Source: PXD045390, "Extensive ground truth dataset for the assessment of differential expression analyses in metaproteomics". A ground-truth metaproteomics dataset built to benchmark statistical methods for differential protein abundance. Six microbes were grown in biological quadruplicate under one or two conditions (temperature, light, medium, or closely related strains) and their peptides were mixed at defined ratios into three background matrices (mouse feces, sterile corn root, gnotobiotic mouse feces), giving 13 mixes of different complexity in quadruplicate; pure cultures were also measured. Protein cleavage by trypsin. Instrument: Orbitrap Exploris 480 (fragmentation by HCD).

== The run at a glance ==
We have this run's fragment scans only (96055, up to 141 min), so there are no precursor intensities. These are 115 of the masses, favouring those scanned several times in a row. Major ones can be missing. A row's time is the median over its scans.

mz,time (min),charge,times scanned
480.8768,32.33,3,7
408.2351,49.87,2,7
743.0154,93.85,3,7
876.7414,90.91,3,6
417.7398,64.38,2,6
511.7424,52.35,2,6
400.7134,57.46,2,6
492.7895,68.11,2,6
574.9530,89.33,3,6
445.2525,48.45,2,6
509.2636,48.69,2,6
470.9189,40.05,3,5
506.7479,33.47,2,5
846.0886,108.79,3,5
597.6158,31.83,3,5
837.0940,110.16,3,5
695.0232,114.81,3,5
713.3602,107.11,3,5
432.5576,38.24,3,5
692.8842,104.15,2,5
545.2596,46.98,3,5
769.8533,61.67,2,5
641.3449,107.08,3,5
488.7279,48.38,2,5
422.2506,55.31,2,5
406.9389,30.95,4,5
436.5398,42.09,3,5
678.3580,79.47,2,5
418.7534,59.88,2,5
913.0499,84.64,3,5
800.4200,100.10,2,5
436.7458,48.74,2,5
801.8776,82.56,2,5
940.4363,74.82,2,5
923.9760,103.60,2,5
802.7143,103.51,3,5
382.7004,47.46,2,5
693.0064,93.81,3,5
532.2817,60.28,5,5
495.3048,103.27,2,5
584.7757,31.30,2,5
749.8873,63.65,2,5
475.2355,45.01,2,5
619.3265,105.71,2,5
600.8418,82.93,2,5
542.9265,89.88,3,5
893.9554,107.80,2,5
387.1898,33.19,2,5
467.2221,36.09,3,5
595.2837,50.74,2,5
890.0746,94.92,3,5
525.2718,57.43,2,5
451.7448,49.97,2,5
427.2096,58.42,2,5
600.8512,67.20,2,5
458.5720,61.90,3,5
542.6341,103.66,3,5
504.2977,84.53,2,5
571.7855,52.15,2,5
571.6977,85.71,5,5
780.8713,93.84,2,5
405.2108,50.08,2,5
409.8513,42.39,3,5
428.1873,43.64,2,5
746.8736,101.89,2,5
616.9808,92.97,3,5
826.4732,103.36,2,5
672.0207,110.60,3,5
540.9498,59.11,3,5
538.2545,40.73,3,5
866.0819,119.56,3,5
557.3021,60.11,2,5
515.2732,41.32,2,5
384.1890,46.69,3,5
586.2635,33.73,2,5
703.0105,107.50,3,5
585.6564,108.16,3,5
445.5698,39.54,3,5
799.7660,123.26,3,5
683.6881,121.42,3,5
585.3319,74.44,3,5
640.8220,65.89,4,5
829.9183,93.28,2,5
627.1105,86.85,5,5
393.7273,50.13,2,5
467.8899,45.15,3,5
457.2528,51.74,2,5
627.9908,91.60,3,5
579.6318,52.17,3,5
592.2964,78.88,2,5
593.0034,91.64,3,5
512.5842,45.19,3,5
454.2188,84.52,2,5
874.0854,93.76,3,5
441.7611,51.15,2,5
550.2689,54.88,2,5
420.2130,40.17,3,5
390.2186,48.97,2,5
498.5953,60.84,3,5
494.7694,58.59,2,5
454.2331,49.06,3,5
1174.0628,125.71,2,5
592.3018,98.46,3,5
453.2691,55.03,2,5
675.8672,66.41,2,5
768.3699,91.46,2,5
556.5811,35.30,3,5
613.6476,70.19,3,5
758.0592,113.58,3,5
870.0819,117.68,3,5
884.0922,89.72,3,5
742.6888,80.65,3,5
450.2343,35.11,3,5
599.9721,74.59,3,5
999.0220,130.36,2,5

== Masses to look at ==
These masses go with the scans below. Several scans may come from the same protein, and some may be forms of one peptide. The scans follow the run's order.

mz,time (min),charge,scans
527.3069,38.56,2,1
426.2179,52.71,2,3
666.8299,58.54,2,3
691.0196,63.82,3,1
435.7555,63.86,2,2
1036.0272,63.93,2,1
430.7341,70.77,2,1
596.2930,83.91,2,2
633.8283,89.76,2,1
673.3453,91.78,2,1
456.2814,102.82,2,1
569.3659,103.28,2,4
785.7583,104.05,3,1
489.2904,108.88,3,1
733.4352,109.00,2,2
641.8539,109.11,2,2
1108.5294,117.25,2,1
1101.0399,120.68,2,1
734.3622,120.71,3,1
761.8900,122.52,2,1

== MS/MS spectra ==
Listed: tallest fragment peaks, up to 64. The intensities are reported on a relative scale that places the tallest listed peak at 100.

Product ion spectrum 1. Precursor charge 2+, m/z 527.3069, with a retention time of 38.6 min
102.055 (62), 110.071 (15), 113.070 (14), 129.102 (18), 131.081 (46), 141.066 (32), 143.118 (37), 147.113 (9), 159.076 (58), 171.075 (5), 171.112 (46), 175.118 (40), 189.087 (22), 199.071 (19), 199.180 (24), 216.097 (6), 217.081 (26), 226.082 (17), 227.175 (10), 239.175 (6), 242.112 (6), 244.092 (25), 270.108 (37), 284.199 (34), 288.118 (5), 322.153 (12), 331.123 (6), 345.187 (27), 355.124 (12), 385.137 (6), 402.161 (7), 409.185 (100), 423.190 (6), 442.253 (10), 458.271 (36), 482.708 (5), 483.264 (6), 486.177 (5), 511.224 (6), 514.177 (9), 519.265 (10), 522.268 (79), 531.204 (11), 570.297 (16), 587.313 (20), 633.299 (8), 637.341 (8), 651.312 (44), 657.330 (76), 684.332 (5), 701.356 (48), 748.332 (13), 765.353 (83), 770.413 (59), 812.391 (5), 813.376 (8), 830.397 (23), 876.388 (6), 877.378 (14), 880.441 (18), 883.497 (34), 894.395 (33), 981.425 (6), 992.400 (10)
Best hit: AVIISSGAAHK - 50%; alternatively AVILSSGAAHK - 50%
Peaks accounted for, assuming the first:
147.11: y1
483.26: y5
570.30: y6
657.33: y7
770.41: y8
883.50: y9
442.25: y9^2+
171.11: b2
284.20: b3
129.10: y1-18
143.12: a2
216.10: int SGA
110.07: H immonium
Probably mixed in: ASENELSM[Oxidation]R/2 at m/z 526.74, with b2 159.08, y1 175.12, b3 288.12, y2 322.15, b4 402.16, y3 409.19, y4 522.27, b5 531.20, y5 651.31, y6 765.35, y7 894.40, y8 981.43

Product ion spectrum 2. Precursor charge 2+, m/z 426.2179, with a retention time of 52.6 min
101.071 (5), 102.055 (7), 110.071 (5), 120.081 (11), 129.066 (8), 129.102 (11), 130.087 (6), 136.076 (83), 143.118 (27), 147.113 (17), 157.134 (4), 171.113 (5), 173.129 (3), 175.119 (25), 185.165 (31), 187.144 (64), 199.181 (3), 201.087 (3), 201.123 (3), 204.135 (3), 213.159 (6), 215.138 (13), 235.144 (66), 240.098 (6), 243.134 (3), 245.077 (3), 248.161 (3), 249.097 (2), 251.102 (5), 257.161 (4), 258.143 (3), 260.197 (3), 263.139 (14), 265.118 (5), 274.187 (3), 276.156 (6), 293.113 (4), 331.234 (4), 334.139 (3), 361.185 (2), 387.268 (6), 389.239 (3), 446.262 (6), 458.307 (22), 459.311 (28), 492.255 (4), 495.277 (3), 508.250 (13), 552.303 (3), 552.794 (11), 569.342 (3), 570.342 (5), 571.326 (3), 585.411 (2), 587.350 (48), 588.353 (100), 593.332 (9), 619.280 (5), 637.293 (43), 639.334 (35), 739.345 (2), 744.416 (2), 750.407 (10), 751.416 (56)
Best hit: TIEFGER - 75%; alternatively something else - 25%
Peaks accounted for:
175.12: y1
361.19: y3
508.25: y4
637.29: y5
215.14: b2
619.28: y5-18
187.14: a2
102.06: E immonium
120.08: F immonium

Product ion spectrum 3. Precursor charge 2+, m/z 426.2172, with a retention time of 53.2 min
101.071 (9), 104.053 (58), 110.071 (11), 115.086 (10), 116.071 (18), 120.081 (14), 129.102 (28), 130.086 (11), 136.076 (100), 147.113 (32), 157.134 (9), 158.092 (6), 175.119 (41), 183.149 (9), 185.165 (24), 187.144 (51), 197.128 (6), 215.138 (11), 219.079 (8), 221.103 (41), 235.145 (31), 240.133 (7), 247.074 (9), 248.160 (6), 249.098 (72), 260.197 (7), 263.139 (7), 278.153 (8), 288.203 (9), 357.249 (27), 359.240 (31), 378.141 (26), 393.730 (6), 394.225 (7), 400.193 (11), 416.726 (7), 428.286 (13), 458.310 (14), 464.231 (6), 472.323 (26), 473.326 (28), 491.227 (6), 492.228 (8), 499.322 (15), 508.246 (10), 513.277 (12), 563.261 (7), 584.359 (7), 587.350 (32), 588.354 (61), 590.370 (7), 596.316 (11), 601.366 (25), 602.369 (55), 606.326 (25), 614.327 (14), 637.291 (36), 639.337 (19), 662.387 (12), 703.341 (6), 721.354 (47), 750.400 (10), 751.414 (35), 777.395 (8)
Best hit: TIEFGER - 40%; alternatively something else - 60%
Peaks accounted for:
175.12: y1
508.25: y4
637.29: y5
215.14: b2
158.09: y1-17
491.23: y4-17
197.13: b2-18
187.14: a2
120.08: F immonium

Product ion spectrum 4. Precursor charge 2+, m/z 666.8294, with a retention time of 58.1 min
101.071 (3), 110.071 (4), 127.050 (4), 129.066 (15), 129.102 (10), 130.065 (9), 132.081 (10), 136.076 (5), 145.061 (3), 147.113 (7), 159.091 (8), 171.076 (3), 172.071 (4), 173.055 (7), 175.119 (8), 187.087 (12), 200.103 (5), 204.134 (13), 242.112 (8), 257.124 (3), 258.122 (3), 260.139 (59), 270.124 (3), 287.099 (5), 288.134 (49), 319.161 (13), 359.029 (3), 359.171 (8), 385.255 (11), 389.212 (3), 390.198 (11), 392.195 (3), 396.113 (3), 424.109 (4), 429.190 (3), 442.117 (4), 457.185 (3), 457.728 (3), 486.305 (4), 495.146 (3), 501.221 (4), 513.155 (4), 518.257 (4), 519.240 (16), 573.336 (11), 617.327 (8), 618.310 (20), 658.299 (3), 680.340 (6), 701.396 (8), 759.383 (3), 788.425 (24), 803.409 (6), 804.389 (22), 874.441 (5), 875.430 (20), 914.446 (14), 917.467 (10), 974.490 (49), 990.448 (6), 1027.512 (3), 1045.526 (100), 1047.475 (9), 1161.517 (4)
Best hit: TWAGESQSTPLR - 99%
Peaks accounted for:
175.12: y1
385.26: y3
486.31: y4
573.34: y5
701.40: y6
788.43: y7
917.47: y8
974.49: y9
1045.53: y10
288.13: b2
359.17: b3
1027.51: y10-18
270.12: b2-18
260.14: a2
129.07: int AG
258.12: int WA
101.07: Q immonium
159.09: W immonium

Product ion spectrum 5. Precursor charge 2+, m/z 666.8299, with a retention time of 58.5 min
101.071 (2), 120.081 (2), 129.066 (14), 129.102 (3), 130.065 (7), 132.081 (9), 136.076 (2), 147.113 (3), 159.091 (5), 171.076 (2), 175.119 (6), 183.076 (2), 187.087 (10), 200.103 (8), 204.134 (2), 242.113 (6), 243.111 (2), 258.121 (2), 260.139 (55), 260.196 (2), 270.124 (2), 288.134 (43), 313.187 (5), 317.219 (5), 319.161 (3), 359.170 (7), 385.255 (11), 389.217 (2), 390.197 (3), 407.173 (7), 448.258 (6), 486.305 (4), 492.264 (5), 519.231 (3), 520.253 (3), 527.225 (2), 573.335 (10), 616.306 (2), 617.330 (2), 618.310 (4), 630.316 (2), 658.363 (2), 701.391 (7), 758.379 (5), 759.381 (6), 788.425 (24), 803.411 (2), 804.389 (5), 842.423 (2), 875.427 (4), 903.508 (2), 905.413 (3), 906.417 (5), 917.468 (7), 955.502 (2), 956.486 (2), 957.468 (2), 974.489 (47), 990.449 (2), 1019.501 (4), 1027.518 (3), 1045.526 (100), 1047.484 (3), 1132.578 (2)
The same precursor as scan 4 and at about the same time. Shared peaks include scan 4's y3, y4, y5, y6, y7, y8, y9 and y10.
Best hit: TWAGESQSTPLR - 99%
Peaks accounted for:
175.12: y1
385.26: y3
486.31: y4
573.34: y5
701.39: y6
788.43: y7
917.47: y8
974.49: y9
1045.53: y10
616.31: y11^2+
288.13: b2
359.17: b3
956.49: y9-18
957.47: y9-17
1027.52: y10-18
270.12: b2-18
527.23: b5-18
260.14: a2
129.07: int AG
101.07: Q immonium
159.09: W immonium

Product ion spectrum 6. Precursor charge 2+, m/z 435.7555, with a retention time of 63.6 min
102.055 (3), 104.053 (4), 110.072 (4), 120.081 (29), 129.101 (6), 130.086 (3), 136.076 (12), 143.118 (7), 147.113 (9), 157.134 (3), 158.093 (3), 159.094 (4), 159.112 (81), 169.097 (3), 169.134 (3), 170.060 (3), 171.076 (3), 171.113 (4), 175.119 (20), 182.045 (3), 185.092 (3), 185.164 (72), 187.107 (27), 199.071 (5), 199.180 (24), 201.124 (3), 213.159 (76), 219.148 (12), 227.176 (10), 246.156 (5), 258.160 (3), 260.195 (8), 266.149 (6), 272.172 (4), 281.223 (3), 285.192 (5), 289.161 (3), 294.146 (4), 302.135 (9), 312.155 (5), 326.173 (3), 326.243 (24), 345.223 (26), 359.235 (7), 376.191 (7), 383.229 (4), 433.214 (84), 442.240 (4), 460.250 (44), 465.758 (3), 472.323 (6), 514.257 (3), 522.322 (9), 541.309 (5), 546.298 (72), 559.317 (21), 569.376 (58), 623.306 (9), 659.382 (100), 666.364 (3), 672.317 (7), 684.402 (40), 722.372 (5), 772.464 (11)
Best hit: SVDPLLAR - 99%
Peaks accounted for:
175.12: y1
246.16: y2
359.24: y3
472.32: y4
569.38: y5
285.19: y5^2+
684.40: y6
187.11: b2
302.14: b3
158.09: y1-17
383.23: y7-18^2+
169.10: b2-18
159.11: a2
312.16: int VDP
326.17: int DPL

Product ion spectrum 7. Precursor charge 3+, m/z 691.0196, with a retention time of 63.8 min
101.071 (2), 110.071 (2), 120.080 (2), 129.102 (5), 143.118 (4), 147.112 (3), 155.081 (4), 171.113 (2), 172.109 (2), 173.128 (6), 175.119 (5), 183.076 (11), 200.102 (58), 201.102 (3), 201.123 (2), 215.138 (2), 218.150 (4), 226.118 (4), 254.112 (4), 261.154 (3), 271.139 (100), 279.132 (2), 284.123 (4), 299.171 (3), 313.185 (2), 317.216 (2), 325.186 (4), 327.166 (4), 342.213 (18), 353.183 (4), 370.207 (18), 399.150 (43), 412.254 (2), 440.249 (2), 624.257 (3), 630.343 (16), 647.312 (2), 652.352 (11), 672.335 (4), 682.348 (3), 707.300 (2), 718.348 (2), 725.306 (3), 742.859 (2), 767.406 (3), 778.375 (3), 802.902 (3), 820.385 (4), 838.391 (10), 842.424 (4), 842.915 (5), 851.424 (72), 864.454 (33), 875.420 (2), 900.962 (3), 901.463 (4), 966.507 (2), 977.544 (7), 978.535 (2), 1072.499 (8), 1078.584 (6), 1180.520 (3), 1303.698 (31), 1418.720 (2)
Best hit: AQAVPGEDPQTLPHPSEVAK - 99%
Peaks accounted for:
147.11: y1
218.15: y2
317.22: y3
630.34: y6
767.41: y7
864.45: y8
977.54: y9
1078.58: y10
1303.70: y12
652.35: y12^2+
1418.72: y13
802.90: y15^2+
851.42: y16^2+
900.96: y17^2+
200.10: b2
271.14: b3
370.21: b4
129.10: y1-18
201.12: y2-17
842.42: y16-18^2+
842.92: y16-17^2+
183.08: b2-17
254.11: b3-17
353.18: b4-17
172.11: a2
342.21: a4
143.12: int AV-28
155.08: int PG
171.11: int AV
215.14: int TL
226.12: int PQ
284.12: int PGE
299.17: int QAV
325.19: int AVPG
327.17: int PQT
399.15: int PGED
440.25: int PQTL
624.26: int PGEDPQ
647.31: int PHPSEV
101.07: Q immonium
110.07: H immonium
901.46: y17^2+ isotope

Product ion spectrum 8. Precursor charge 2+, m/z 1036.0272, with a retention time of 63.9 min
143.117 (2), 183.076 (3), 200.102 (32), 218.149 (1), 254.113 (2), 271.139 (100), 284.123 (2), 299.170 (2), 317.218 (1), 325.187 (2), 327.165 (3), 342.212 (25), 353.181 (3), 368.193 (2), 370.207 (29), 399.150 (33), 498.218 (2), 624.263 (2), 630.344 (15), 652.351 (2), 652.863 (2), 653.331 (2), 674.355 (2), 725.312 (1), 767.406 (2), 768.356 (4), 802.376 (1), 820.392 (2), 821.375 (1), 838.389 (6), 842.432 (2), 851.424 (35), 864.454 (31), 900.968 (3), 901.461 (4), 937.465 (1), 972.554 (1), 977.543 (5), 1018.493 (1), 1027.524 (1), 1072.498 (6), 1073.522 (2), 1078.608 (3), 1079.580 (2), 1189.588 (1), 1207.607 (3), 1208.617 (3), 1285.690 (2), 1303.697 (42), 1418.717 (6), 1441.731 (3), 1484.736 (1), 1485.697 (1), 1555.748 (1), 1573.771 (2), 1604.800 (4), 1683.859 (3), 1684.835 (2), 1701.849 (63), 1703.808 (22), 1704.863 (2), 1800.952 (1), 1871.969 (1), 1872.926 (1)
Same neutral mass as scan 7, at another charge and at about the same time. The peaks in common include scan 7's y8, y9, y10, y12, y12^2+, y13, y16^2+ and y17^2+.
Best hit: AQAVPGEDPQTLPHPSEVAK - 99%
Peaks accounted for:
218.15: y2
317.22: y3
630.34: y6
767.41: y7
864.45: y8
977.54: y9
1078.61: y10
1303.70: y12
652.35: y12^2+
1418.72: y13
1604.80: y15
1701.85: y16
851.42: y16^2+
900.97: y17^2+
1871.97: y18
200.10: b2
271.14: b3
370.21: b4
653.33: b7
768.36: b8
1207.61: b12
1441.73: b14
1285.69: y12-18
1683.86: y16-18
1684.84: y16-17
842.43: y16-18^2+
183.08: b2-17
254.11: b3-17
353.18: b4-17
1189.59: b12-18
342.21: a4
1027.52: precursor-17^2+
284.12: int PGE
299.17: int QAV
325.19: int AVPG
327.17: int PQT
399.15: int PGED
624.26: int PGEDPQ
1208.62: b12 isotope

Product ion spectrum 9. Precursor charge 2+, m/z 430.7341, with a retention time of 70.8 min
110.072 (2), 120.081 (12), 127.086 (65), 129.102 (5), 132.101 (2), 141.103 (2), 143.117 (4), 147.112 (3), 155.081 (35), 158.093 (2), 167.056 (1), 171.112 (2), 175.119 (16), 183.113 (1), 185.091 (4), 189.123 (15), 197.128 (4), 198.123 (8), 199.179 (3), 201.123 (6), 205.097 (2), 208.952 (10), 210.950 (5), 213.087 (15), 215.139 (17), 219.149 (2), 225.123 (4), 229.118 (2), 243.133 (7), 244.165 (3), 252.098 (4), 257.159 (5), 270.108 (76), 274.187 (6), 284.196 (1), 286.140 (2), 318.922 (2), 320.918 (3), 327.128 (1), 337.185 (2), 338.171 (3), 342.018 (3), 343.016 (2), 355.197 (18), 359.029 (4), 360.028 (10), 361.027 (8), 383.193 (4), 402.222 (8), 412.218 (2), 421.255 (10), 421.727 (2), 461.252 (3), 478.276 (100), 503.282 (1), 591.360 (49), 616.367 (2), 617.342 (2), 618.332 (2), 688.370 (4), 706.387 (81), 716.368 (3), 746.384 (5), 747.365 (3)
Best hit: GPDLGFVR - 99%
Peaks accounted for:
175.12: y1
274.19: y2
421.26: y3
478.28: y4
591.36: y5
706.39: y6
402.22: y7^2+
155.08: b2
270.11: b3
383.19: b4
158.09: y1-17
257.16: y2-17
461.25: y4-17
688.37: y6-18
252.10: b3-18
127.09: a2
355.20: a4
421.73: precursor-18^2+
143.12: int LG-28
171.11: int LG
185.09: int PD-28
201.12: int DL-28
205.10: int GF
213.09: int PD
229.12: int DL
286.14: int DLG
120.08: F immonium

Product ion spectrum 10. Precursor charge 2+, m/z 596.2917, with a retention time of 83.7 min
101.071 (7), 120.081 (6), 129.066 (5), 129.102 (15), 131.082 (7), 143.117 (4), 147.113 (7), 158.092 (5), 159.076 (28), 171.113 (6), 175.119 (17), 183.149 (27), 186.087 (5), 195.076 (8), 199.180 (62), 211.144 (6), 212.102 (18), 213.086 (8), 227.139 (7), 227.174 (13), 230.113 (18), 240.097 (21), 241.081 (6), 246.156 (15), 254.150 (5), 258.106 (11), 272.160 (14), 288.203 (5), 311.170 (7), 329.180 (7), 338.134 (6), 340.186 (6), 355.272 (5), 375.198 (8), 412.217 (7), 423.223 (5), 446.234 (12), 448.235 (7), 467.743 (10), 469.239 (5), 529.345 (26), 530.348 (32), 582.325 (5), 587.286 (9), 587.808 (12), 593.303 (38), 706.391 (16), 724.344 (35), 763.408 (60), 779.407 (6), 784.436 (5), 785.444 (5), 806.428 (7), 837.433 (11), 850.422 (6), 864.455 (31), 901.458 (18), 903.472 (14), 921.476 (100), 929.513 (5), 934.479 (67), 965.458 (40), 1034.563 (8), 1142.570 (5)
Best hit: QEPIEFC[Carbamidomethyl]LR - 99%
Peaks accounted for:
175.12: y1
288.20: y2
448.24: y3
724.34: y5
837.43: y6
934.48: y7
467.74: y7^2+
258.11: b2
158.09: y1-17
240.10: b2-18
241.08: b2-17
338.13: b3-17
101.07: a1
230.11: a2
587.29: precursor-18^2+
340.19: int EPI
120.08: F immonium
Probably mixed in: TGLGTGLFAEAR/2 at m/z 596.82, with b2 159.08, y2 246.16, b3 272.16, b4 329.18, y3 375.20, y4 446.23, y5 593.30, y6 706.39, y7 763.41, y8 864.46, y9 921.48, y10 1034.56

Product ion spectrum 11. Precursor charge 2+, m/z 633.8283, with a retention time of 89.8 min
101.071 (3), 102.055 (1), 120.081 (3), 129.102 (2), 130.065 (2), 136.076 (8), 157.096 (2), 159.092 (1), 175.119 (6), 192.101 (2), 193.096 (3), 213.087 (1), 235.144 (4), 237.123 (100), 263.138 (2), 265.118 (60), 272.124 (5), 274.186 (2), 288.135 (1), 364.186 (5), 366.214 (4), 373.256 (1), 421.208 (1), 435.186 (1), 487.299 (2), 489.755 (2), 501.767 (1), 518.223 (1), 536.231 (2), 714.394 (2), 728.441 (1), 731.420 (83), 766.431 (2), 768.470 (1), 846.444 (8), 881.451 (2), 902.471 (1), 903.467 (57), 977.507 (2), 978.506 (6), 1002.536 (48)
Best hit: TYVGDPFNVVR - 99%
Peaks accounted for:
175.12: y1
274.19: y2
373.26: y3
487.30: y4
731.42: y6
366.21: y6^2+
846.44: y7
903.47: y8
1002.54: y9
501.77: y9^2+
265.12: b2
364.19: b3
421.21: b4
536.23: b5
714.39: y6-17
518.22: b5-18
237.12: a2
129.10: int VG-28
157.10: int VG
213.09: int DP
235.14: int YV-28
263.14: int YV
272.12: int VGD
435.19: int YVGD
120.08: F immonium
136.08: Y immonium

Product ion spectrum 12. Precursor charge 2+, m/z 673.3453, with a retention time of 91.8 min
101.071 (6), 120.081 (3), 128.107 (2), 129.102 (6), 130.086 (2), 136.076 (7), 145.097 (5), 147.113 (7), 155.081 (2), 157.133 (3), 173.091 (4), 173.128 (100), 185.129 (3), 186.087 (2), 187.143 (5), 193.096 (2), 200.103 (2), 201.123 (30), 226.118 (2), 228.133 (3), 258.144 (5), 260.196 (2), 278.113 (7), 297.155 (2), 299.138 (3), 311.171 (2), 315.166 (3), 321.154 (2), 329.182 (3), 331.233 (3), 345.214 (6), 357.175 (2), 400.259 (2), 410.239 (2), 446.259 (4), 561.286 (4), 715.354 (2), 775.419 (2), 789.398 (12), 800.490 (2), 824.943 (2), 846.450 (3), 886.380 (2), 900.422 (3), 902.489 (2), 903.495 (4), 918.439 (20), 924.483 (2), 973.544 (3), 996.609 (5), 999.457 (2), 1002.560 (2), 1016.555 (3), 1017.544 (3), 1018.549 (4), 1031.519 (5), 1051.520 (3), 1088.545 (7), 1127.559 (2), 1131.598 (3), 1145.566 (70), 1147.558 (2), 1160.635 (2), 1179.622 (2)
Best hit: TVGGLEDLDDAIK - 99%
Peaks accounted for:
147.11: y1
260.20: y2
331.23: y3
446.26: y4
561.29: y5
789.40: y7
918.44: y8
1031.52: y9
1088.55: y10
1145.57: y11
201.12: b2
258.14: b3
315.17: b4
900.42: b9
129.10: y1-18
130.09: y1-17
1127.56: y11-18
297.16: b4-18
410.24: b5-18
173.13: a2
157.13: int AI-28
185.13: int AI
228.13: int GGL
357.18: int GGLE

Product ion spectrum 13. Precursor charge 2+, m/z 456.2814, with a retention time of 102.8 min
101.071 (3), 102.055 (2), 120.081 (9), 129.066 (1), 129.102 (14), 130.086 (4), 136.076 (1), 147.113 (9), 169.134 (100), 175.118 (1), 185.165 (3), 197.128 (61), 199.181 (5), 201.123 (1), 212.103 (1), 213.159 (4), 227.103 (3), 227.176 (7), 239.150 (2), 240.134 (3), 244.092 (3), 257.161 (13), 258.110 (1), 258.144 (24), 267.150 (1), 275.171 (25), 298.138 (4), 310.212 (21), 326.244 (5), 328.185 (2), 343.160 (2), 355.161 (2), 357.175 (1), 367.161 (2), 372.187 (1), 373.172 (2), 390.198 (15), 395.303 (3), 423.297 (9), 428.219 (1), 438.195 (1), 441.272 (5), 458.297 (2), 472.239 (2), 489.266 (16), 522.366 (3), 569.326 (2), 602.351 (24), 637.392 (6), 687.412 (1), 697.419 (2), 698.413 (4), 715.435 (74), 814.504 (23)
Best hit: PVLLVDQK - 99%
Peaks accounted for:
147.11: y1
275.17: y2
390.20: y3
489.27: y4
602.35: y5
715.44: y6
814.50: y7
197.13: b2
310.21: b3
423.30: b4
522.37: b5
637.39: b6
129.10: y1-18
130.09: y1-17
257.16: y2-18
258.14: y2-17
372.19: y3-18
373.17: y3-17
472.24: y4-17
697.42: y6-18
698.41: y6-17
169.13: a2
395.30: a4
185.17: int VL-28
199.18: int LL-28
213.16: int VL
227.18: int LL
244.09: int DQ
326.24: int VLL
328.19: int LVD
343.16: int VDQ
441.27: int LLVD
101.07: Q immonium

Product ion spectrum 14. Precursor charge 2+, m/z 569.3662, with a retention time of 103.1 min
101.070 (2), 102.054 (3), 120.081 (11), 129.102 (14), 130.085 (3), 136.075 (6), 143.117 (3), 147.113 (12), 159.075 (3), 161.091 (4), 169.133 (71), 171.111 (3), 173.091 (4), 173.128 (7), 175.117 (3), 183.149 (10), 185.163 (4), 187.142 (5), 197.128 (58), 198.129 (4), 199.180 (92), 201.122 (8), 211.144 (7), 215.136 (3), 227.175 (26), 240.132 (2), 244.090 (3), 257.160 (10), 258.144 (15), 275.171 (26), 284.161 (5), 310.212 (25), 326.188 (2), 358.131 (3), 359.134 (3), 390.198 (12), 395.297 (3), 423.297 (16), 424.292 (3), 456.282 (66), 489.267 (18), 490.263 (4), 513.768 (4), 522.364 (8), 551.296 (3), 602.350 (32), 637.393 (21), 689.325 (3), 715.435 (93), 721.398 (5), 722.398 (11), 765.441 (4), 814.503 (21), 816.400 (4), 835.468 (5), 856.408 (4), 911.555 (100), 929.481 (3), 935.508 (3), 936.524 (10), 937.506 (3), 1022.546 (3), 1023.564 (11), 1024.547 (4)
Relative to scan 13, this peptide measures about 226.17 Da heavier. Shared peaks include scan 13's y1, y2, y3, y4, y5, y6 and y7. Shifted by that mass: that scan's b2 to 423.30 (b4 here).
Best hit: LIPVLLVDQK - 99%
Peaks accounted for:
147.11: y1
275.17: y2
390.20: y3
489.27: y4
602.35: y5
715.44: y6
814.50: y7
911.56: y8
456.28: y8^2+
227.18: b2
423.30: b4
129.10: y1-18
130.09: y1-17
257.16: y2-18
258.14: y2-17
199.18: a2
169.13: int PV-28
183.15: int IP-28
197.13: int PV
211.14: int IP
244.09: int DQ
310.21: int IPV
522.36: int PVLLV
637.39: int PVLLVD
101.07: Q immonium
198.13: int PV isotope

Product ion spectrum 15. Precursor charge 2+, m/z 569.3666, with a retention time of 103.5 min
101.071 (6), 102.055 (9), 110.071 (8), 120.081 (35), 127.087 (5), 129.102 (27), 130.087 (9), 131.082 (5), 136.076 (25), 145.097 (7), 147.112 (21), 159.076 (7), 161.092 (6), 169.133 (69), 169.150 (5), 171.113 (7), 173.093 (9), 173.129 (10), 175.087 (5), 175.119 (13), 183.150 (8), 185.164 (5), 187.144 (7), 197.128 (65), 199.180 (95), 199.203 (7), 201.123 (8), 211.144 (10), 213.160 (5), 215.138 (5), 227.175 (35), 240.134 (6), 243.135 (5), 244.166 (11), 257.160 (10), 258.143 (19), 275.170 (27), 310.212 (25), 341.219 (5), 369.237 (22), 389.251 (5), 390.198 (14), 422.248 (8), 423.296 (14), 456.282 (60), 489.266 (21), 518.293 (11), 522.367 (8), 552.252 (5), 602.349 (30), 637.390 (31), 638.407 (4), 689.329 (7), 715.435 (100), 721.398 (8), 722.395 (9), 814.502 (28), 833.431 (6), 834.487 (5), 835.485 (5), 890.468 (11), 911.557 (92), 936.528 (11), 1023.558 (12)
The same precursor as scan 14 and at about the same time. Shared peaks include that scan's y2, y3, y4, y5, y6, y7, y8 and y8^2+.
Best hit: LIPVLLVDQK - 99%
Peaks accounted for:
147.11: y1
275.17: y2
390.20: y3
489.27: y4
602.35: y5
715.44: y6
814.50: y7
911.56: y8
456.28: y8^2+
227.18: b2
423.30: b4
129.10: y1-18
130.09: y1-17
257.16: y2-18
258.14: y2-17
199.18: a2
169.13: int PV-28
183.15: int IP-28
185.16: int VL-28
197.13: int PV
211.14: int IP
213.16: int VL
310.21: int IPV
522.37: int PVLLV
637.39: int PVLLVD
101.07: Q immonium

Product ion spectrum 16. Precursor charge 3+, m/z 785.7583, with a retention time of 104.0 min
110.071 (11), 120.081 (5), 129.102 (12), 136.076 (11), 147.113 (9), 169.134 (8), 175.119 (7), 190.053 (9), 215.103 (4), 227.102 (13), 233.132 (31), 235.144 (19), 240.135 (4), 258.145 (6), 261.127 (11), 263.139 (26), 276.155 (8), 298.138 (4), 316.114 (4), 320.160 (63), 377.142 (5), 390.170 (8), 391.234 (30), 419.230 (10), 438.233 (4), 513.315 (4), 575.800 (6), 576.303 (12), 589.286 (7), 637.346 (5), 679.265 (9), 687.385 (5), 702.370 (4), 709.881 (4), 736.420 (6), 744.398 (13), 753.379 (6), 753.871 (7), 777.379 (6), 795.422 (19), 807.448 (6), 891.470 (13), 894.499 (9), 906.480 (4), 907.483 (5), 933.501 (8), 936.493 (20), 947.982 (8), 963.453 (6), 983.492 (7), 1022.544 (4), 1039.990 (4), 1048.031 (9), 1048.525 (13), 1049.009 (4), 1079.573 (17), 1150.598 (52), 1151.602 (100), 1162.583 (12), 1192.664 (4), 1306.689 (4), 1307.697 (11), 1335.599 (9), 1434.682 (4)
Best hit: no reliable match
Some peaks fit a peptide that may have been co-isolated: WIHSIVAEPEIGQVYEGTVVK/3 at m/z 785.42, with y1 147.11, b5 637.35, y7 795.42, b7 807.45, y8 894.50, b8 936.49, y10 1079.57, b10 1162.58, y11 1192.66

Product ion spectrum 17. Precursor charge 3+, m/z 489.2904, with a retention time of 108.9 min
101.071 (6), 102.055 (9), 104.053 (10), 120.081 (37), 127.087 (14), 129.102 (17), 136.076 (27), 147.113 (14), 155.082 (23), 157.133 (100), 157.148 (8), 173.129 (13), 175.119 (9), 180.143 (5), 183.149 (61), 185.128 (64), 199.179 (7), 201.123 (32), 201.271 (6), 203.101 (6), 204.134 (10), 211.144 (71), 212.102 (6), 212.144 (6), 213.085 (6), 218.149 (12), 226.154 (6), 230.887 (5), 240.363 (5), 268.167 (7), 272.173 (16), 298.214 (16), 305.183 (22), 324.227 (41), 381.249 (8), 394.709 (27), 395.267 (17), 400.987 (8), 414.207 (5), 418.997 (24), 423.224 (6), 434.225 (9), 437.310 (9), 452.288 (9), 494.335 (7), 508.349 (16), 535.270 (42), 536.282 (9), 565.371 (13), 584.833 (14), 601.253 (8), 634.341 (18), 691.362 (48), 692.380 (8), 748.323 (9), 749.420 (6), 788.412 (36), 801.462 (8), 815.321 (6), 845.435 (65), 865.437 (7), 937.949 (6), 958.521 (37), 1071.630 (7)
Best hit: AILPLLGPGVTETGK - 99%
Peaks accounted for:
147.11: y1
204.13: y2
305.18: y3
434.23: y4
535.27: y5
634.34: y6
691.36: y7
788.41: y8
394.71: y8^2+
845.44: y9
423.22: y9^2+
958.52: y10
584.83: y12^2+
185.13: b2
298.21: b3
395.27: b4
508.35: b5
129.10: y1-18
157.13: a2
127.09: int GP-28
155.08: int GP
173.13: int VT-28
183.15: int LP-28
201.12: int VT
211.14: int LP
212.10: int GPG
268.17: int LGP
324.23: int ILP
381.25: int PLLG
437.31: int ILPL
102.06: E immonium

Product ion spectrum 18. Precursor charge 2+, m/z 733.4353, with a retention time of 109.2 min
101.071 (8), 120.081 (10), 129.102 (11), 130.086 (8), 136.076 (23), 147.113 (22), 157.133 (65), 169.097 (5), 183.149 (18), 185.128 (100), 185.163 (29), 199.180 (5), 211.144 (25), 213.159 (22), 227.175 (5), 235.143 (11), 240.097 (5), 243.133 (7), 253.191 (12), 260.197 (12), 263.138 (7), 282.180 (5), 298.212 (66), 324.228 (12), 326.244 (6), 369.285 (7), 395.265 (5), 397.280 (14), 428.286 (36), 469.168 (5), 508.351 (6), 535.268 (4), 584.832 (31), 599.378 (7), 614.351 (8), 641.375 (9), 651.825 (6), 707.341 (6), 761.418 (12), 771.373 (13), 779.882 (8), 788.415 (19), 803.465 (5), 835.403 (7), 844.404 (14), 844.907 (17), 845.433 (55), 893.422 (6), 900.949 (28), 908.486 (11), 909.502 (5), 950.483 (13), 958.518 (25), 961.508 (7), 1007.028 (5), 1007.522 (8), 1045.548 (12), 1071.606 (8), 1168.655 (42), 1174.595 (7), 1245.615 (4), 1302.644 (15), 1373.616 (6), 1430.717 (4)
The same neutral mass as scan 17, in a different charge state and at about the same time. Recurring here: that scan's b4, b5, y1, y5, y8, y9, y10 and y12^2+.
Best hit: AILPLLGPGVTETGK - 99%
Peaks accounted for:
147.11: y1
535.27: y5
788.42: y8
845.43: y9
958.52: y10
1071.61: y11
1168.66: y12
584.83: y12^2+
641.38: y13^2+
185.13: b2
298.21: b3
395.27: b4
508.35: b5
129.10: y1-18
130.09: y1-17
157.13: a2
183.15: int LP-28
199.18: int IL-28
211.14: int LP
227.18: int IL
324.23: int ILP
Probably mixed in: ALLVLEQQGAEHFFGEPALK/3 at m/z 733.06, with y2 260.20, b4 397.28, y4 428.29, y6 614.35, y7 761.42, y8 908.49, y9 1045.55, y10 1174.60, y12 1302.64

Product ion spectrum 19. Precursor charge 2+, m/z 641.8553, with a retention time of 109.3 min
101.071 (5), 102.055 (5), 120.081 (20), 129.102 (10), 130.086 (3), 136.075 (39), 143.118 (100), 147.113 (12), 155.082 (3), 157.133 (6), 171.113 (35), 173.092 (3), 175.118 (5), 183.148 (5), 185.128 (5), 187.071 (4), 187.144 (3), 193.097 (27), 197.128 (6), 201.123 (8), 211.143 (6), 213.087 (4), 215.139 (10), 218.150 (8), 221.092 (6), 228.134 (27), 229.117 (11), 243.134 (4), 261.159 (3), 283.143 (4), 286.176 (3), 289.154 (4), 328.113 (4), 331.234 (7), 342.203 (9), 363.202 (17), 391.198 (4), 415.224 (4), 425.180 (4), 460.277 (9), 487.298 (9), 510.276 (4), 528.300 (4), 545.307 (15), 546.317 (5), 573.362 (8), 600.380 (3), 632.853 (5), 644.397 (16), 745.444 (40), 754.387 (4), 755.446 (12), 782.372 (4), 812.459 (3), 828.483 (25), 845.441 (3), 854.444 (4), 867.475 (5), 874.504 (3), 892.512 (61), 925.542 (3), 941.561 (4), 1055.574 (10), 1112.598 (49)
Best hit: GIGYFTALELAK - 99%
Peaks accounted for:
147.11: y1
218.15: y2
331.23: y3
460.28: y4
573.36: y5
644.40: y6
745.44: y7
892.51: y8
1055.57: y9
1112.60: y10
171.11: b2
228.13: b3
391.20: b4
129.10: y1-18
130.09: y1-17
201.12: y2-17
874.50: y8-18
143.12: a2
363.20: a4
632.85: precursor-18^2+
155.08: int TA-18
157.13: int AL-28
173.09: int TA
185.13: int AL
193.10: int GY-28
215.14: int LE-28
221.09: int GY
243.13: int LE
286.18: int TAL
102.06: E immonium
120.08: F immonium
136.08: Y immonium
Probably mixed in: IGLDHFALPDDQLAVAAR/3 at m/z 641.34, with y1 175.12, y5 487.30, y6 600.38, b7 754.39, b8 867.48

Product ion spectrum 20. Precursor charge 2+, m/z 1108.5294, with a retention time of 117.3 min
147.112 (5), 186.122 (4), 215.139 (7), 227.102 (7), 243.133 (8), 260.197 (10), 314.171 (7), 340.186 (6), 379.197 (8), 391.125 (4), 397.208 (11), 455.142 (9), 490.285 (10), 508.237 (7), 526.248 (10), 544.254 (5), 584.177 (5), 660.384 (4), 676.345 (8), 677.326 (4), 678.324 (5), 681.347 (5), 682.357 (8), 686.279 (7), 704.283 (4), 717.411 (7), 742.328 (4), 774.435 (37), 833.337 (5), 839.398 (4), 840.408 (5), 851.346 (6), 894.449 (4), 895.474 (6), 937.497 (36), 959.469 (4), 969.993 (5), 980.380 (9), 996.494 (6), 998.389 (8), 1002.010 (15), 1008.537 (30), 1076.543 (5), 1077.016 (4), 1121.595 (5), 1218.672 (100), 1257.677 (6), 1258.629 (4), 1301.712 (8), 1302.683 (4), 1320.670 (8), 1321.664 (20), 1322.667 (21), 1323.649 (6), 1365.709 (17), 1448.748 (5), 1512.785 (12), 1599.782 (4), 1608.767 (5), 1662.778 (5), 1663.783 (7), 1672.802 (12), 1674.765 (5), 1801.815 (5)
Best hit: ELATEC[Carbamidomethyl]FM[Oxidation]PLAYGGGITELK - 99%
Peaks accounted for:
147.11: y1
260.20: y2
490.29: y4
660.38: y6
717.41: y7
774.44: y8
937.50: y9
1008.54: y10
1218.67: y12
1365.71: y13
1512.79: y14
1672.80: y15
1801.82: y16
243.13: b2
314.17: b3
544.25: b5
704.28: b6
851.35: b7
998.39: b8
1301.71: y13-64
397.21: b4-18
526.25: b5-18
686.28: b6-18
833.34: b7-18
980.38: b8-18
1662.78: b16-64
215.14: a2
391.13: int TEC[Carbamidomethyl]
455.14: int C[Carbamidomethyl]FM[Oxidation]
1663.78: b16-64 isotope

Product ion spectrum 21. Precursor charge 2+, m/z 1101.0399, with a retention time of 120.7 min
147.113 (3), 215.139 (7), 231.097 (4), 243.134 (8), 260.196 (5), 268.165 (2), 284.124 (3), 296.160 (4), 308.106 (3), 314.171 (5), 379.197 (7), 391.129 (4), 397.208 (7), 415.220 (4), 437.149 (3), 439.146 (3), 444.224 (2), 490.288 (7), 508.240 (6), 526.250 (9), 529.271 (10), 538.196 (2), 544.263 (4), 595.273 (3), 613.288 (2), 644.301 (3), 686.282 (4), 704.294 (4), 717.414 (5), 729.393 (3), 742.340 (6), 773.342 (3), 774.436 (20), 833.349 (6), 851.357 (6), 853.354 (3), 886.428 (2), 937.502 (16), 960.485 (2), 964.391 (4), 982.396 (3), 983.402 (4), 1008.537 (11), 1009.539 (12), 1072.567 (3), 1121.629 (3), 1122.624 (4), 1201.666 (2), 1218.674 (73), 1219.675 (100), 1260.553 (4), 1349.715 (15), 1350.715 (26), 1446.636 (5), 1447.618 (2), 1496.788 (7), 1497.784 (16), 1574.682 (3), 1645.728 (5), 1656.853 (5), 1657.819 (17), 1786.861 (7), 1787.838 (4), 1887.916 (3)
Best hit: ELATEC[Carbamidomethyl]FMPLAYGGGITELK as its M+1 isotope - 99%
Peaks accounted for:
147.11: y1
260.20: y2
490.29: y4
717.41: y7
774.44: y8
937.50: y9
1008.54: y10
1121.63: y11
1218.67: y12
1349.72: y13
1496.79: y14
243.13: b2
314.17: b3
415.22: b4
544.26: b5
704.29: b6
851.36: b7
982.40: b8
296.16: b3-18
397.21: b4-18
526.25: b5-18
686.28: b6-18
833.35: b7-18
964.39: b8-18
215.14: a2
231.10: int TE
308.11: int C[Carbamidomethyl]F
391.13: int TEC[Carbamidomethyl]
437.15: int EC[Carbamidomethyl]F
439.15: int C[Carbamidomethyl]FM
538.20: int TEC[Carbamidomethyl]F
983.40: b8 isotope
1009.54: y10 isotope
1122.62: y11 isotope
1219.68: y12 isotope
1350.72: y13 isotope
1497.78: y14 isotope

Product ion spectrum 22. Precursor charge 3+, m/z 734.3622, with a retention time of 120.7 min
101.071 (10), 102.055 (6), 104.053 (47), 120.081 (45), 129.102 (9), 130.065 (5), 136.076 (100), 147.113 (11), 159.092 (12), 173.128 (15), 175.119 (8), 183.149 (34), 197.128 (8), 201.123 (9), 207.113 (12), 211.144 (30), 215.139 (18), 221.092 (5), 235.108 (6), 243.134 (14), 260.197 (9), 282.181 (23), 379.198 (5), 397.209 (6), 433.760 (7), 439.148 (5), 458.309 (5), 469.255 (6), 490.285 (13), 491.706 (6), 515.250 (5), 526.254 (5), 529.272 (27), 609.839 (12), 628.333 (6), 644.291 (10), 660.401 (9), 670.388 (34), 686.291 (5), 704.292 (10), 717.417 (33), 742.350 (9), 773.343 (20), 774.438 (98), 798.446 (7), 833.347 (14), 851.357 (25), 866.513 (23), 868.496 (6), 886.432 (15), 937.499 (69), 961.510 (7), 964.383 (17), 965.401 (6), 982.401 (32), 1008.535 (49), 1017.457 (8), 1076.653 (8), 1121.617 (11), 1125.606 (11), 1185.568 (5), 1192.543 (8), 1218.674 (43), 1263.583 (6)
Best hit: ELATEC[Carbamidomethyl]FMPLAYGGGITELK as its M+1 isotope - 99%
Peaks accounted for:
147.11: y1
260.20: y2
490.29: y4
660.40: y6
717.42: y7
774.44: y8
937.50: y9
469.26: y9^2+
1008.54: y10
1121.62: y11
1218.67: y12
609.84: y12^2+
243.13: b2
704.29: b6
851.36: b7
982.40: b8
1192.54: b10
1263.58: b11
129.10: y1-18
397.21: b4-18
526.25: b5-18
686.29: b6-18
833.35: b7-18
964.38: b8-18
102.06: a1
215.14: a2
183.15: int PL-28
207.11: int AY-28
211.14: int PL
221.09: int YG
235.11: int AY
282.18: int PLA
439.15: int C[Carbamidomethyl]FM
104.05: M immonium
120.08: F immonium
136.08: Y immonium

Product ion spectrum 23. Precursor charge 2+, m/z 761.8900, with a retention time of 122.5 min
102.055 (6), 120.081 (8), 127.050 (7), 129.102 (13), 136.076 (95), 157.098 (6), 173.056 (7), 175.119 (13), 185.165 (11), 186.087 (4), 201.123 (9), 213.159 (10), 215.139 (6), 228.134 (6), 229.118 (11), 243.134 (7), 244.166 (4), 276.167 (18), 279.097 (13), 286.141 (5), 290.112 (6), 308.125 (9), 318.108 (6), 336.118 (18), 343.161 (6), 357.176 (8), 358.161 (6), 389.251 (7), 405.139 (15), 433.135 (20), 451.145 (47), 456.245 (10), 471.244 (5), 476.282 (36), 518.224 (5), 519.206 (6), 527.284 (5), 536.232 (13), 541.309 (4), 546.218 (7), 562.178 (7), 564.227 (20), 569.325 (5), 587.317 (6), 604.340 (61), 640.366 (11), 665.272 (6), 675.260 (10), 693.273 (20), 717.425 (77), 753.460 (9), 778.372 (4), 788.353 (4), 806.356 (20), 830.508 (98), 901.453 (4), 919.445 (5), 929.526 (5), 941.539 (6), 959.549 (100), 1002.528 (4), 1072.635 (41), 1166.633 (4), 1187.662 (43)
Best hit: N[Deamidated]GYDLELIQSITR - 99%
Peaks accounted for:
175.12: y1
276.17: y2
389.25: y3
476.28: y4
604.34: y5
717.43: y6
830.51: y7
959.55: y8
1072.64: y9
1187.66: y10
173.06: b2
336.12: b3
451.15: b4
564.23: b5
693.27: b6
806.36: b7
919.45: b8
587.32: y5-17
941.54: y8-18
318.11: b3-18
433.14: b4-18
546.22: b5-18
675.26: b6-18
788.35: b7-18
308.13: a3
536.23: a5
201.12: int SI
215.14: int IT
229.12: int DL
243.13: int LE
279.10: int YD
358.16: int DLE
471.24: int DLEL
102.06: E immonium
136.08: Y immonium

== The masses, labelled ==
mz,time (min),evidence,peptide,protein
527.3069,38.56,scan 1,AVIISSGAAHK (I or L uncertain),Short-chain dehydrogenase/reductase (Q1MJ20)
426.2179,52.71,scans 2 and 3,TIEFGER (uncertain),"Imidazole glycerol phosphate synthase subunit HisF (Q1ML40), if the peptide is right"
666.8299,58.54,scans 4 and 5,TWAGESQSTPLR,Short-chain dehydrogenase/reductase (Q1MJ20)
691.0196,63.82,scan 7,AQAVPGEDPQTLPHPSEVAK,Short-chain dehydrogenase/reductase (Q1MJ20)
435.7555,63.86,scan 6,SVDPLLAR,Short-chain dehydrogenase/reductase (Q1MJ20)
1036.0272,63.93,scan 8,AQAVPGEDPQTLPHPSEVAK,Short-chain dehydrogenase/reductase (Q1MJ20)
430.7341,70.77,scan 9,GPDLGFVR,Imidazole glycerol phosphate synthase subunit HisF (Q1ML40)
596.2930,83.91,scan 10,QEPIEFC[Carbamidomethyl]LR,Imidazole glycerol phosphate synthase subunit HisF (Q1ML40)
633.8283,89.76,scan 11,TYVGDPFNVVR,Imidazole glycerol phosphate synthase subunit HisF (Q1ML40)
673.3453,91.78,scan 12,TVGGLEDLDDAIK,Short-chain dehydrogenase/reductase (Q1MJ20)
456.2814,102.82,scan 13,PVLLVDQK,Imidazole glycerol phosphate synthase subunit HisF (Q1ML40)
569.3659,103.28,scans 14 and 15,LIPVLLVDQK,Imidazole glycerol phosphate synthase subunit HisF (Q1ML40)
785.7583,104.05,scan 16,not assigned,-
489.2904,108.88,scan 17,AILPLLGPGVTETGK,Short-chain dehydrogenase/reductase (Q1MJ20)
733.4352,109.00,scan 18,AILPLLGPGVTETGK,Short-chain dehydrogenase/reductase (Q1MJ20)
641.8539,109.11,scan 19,GIGYFTALELAK,Short-chain dehydrogenase/reductase (Q1MJ20)
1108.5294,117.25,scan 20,ELATEC[Carbamidomethyl]FM[Oxidation]PLAYGGGITELK,Imidazole glycerol phosphate synthase subunit HisF (Q1ML40)
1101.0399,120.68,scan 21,ELATEC[Carbamidomethyl]FMPLAYGGGITELK as its M+1 isotope,Imidazole glycerol phosphate synthase subunit HisF (Q1ML40)
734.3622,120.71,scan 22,ELATEC[Carbamidomethyl]FMPLAYGGGITELK as its M+1 isotope,Imidazole glycerol phosphate synthase subunit HisF (Q1ML40)
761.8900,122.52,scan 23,N[Deamidated]GYDLELIQSITR,Imidazole glycerol phosphate synthase subunit HisF (Q1ML40)

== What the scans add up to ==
- Scans 1, 4, 5, 6, 7, 8, 12, 17, 18 and 19: 7 peptides of Short-chain dehydrogenase/reductase (RL1545, Q1MJ20, Rhizobium johnstonii). These scans cover residues 18-29, 40-52, 126-133, 139-149, 170-181 and 196-230 of its 246 residues.
- Scans 9, 10, 11, 13, 14, 15, 20, 21, 22 and 23: 7 peptides of Imidazole glycerol phosphate synthase subunit HisF (RL0819, Q1ML40, Rhizobium johnstonii). These scans cover residues 6-15, 28-38, 61-88, 148-156 and 177-189 of its 252 residues. Scans 2 and 3 may belong here too.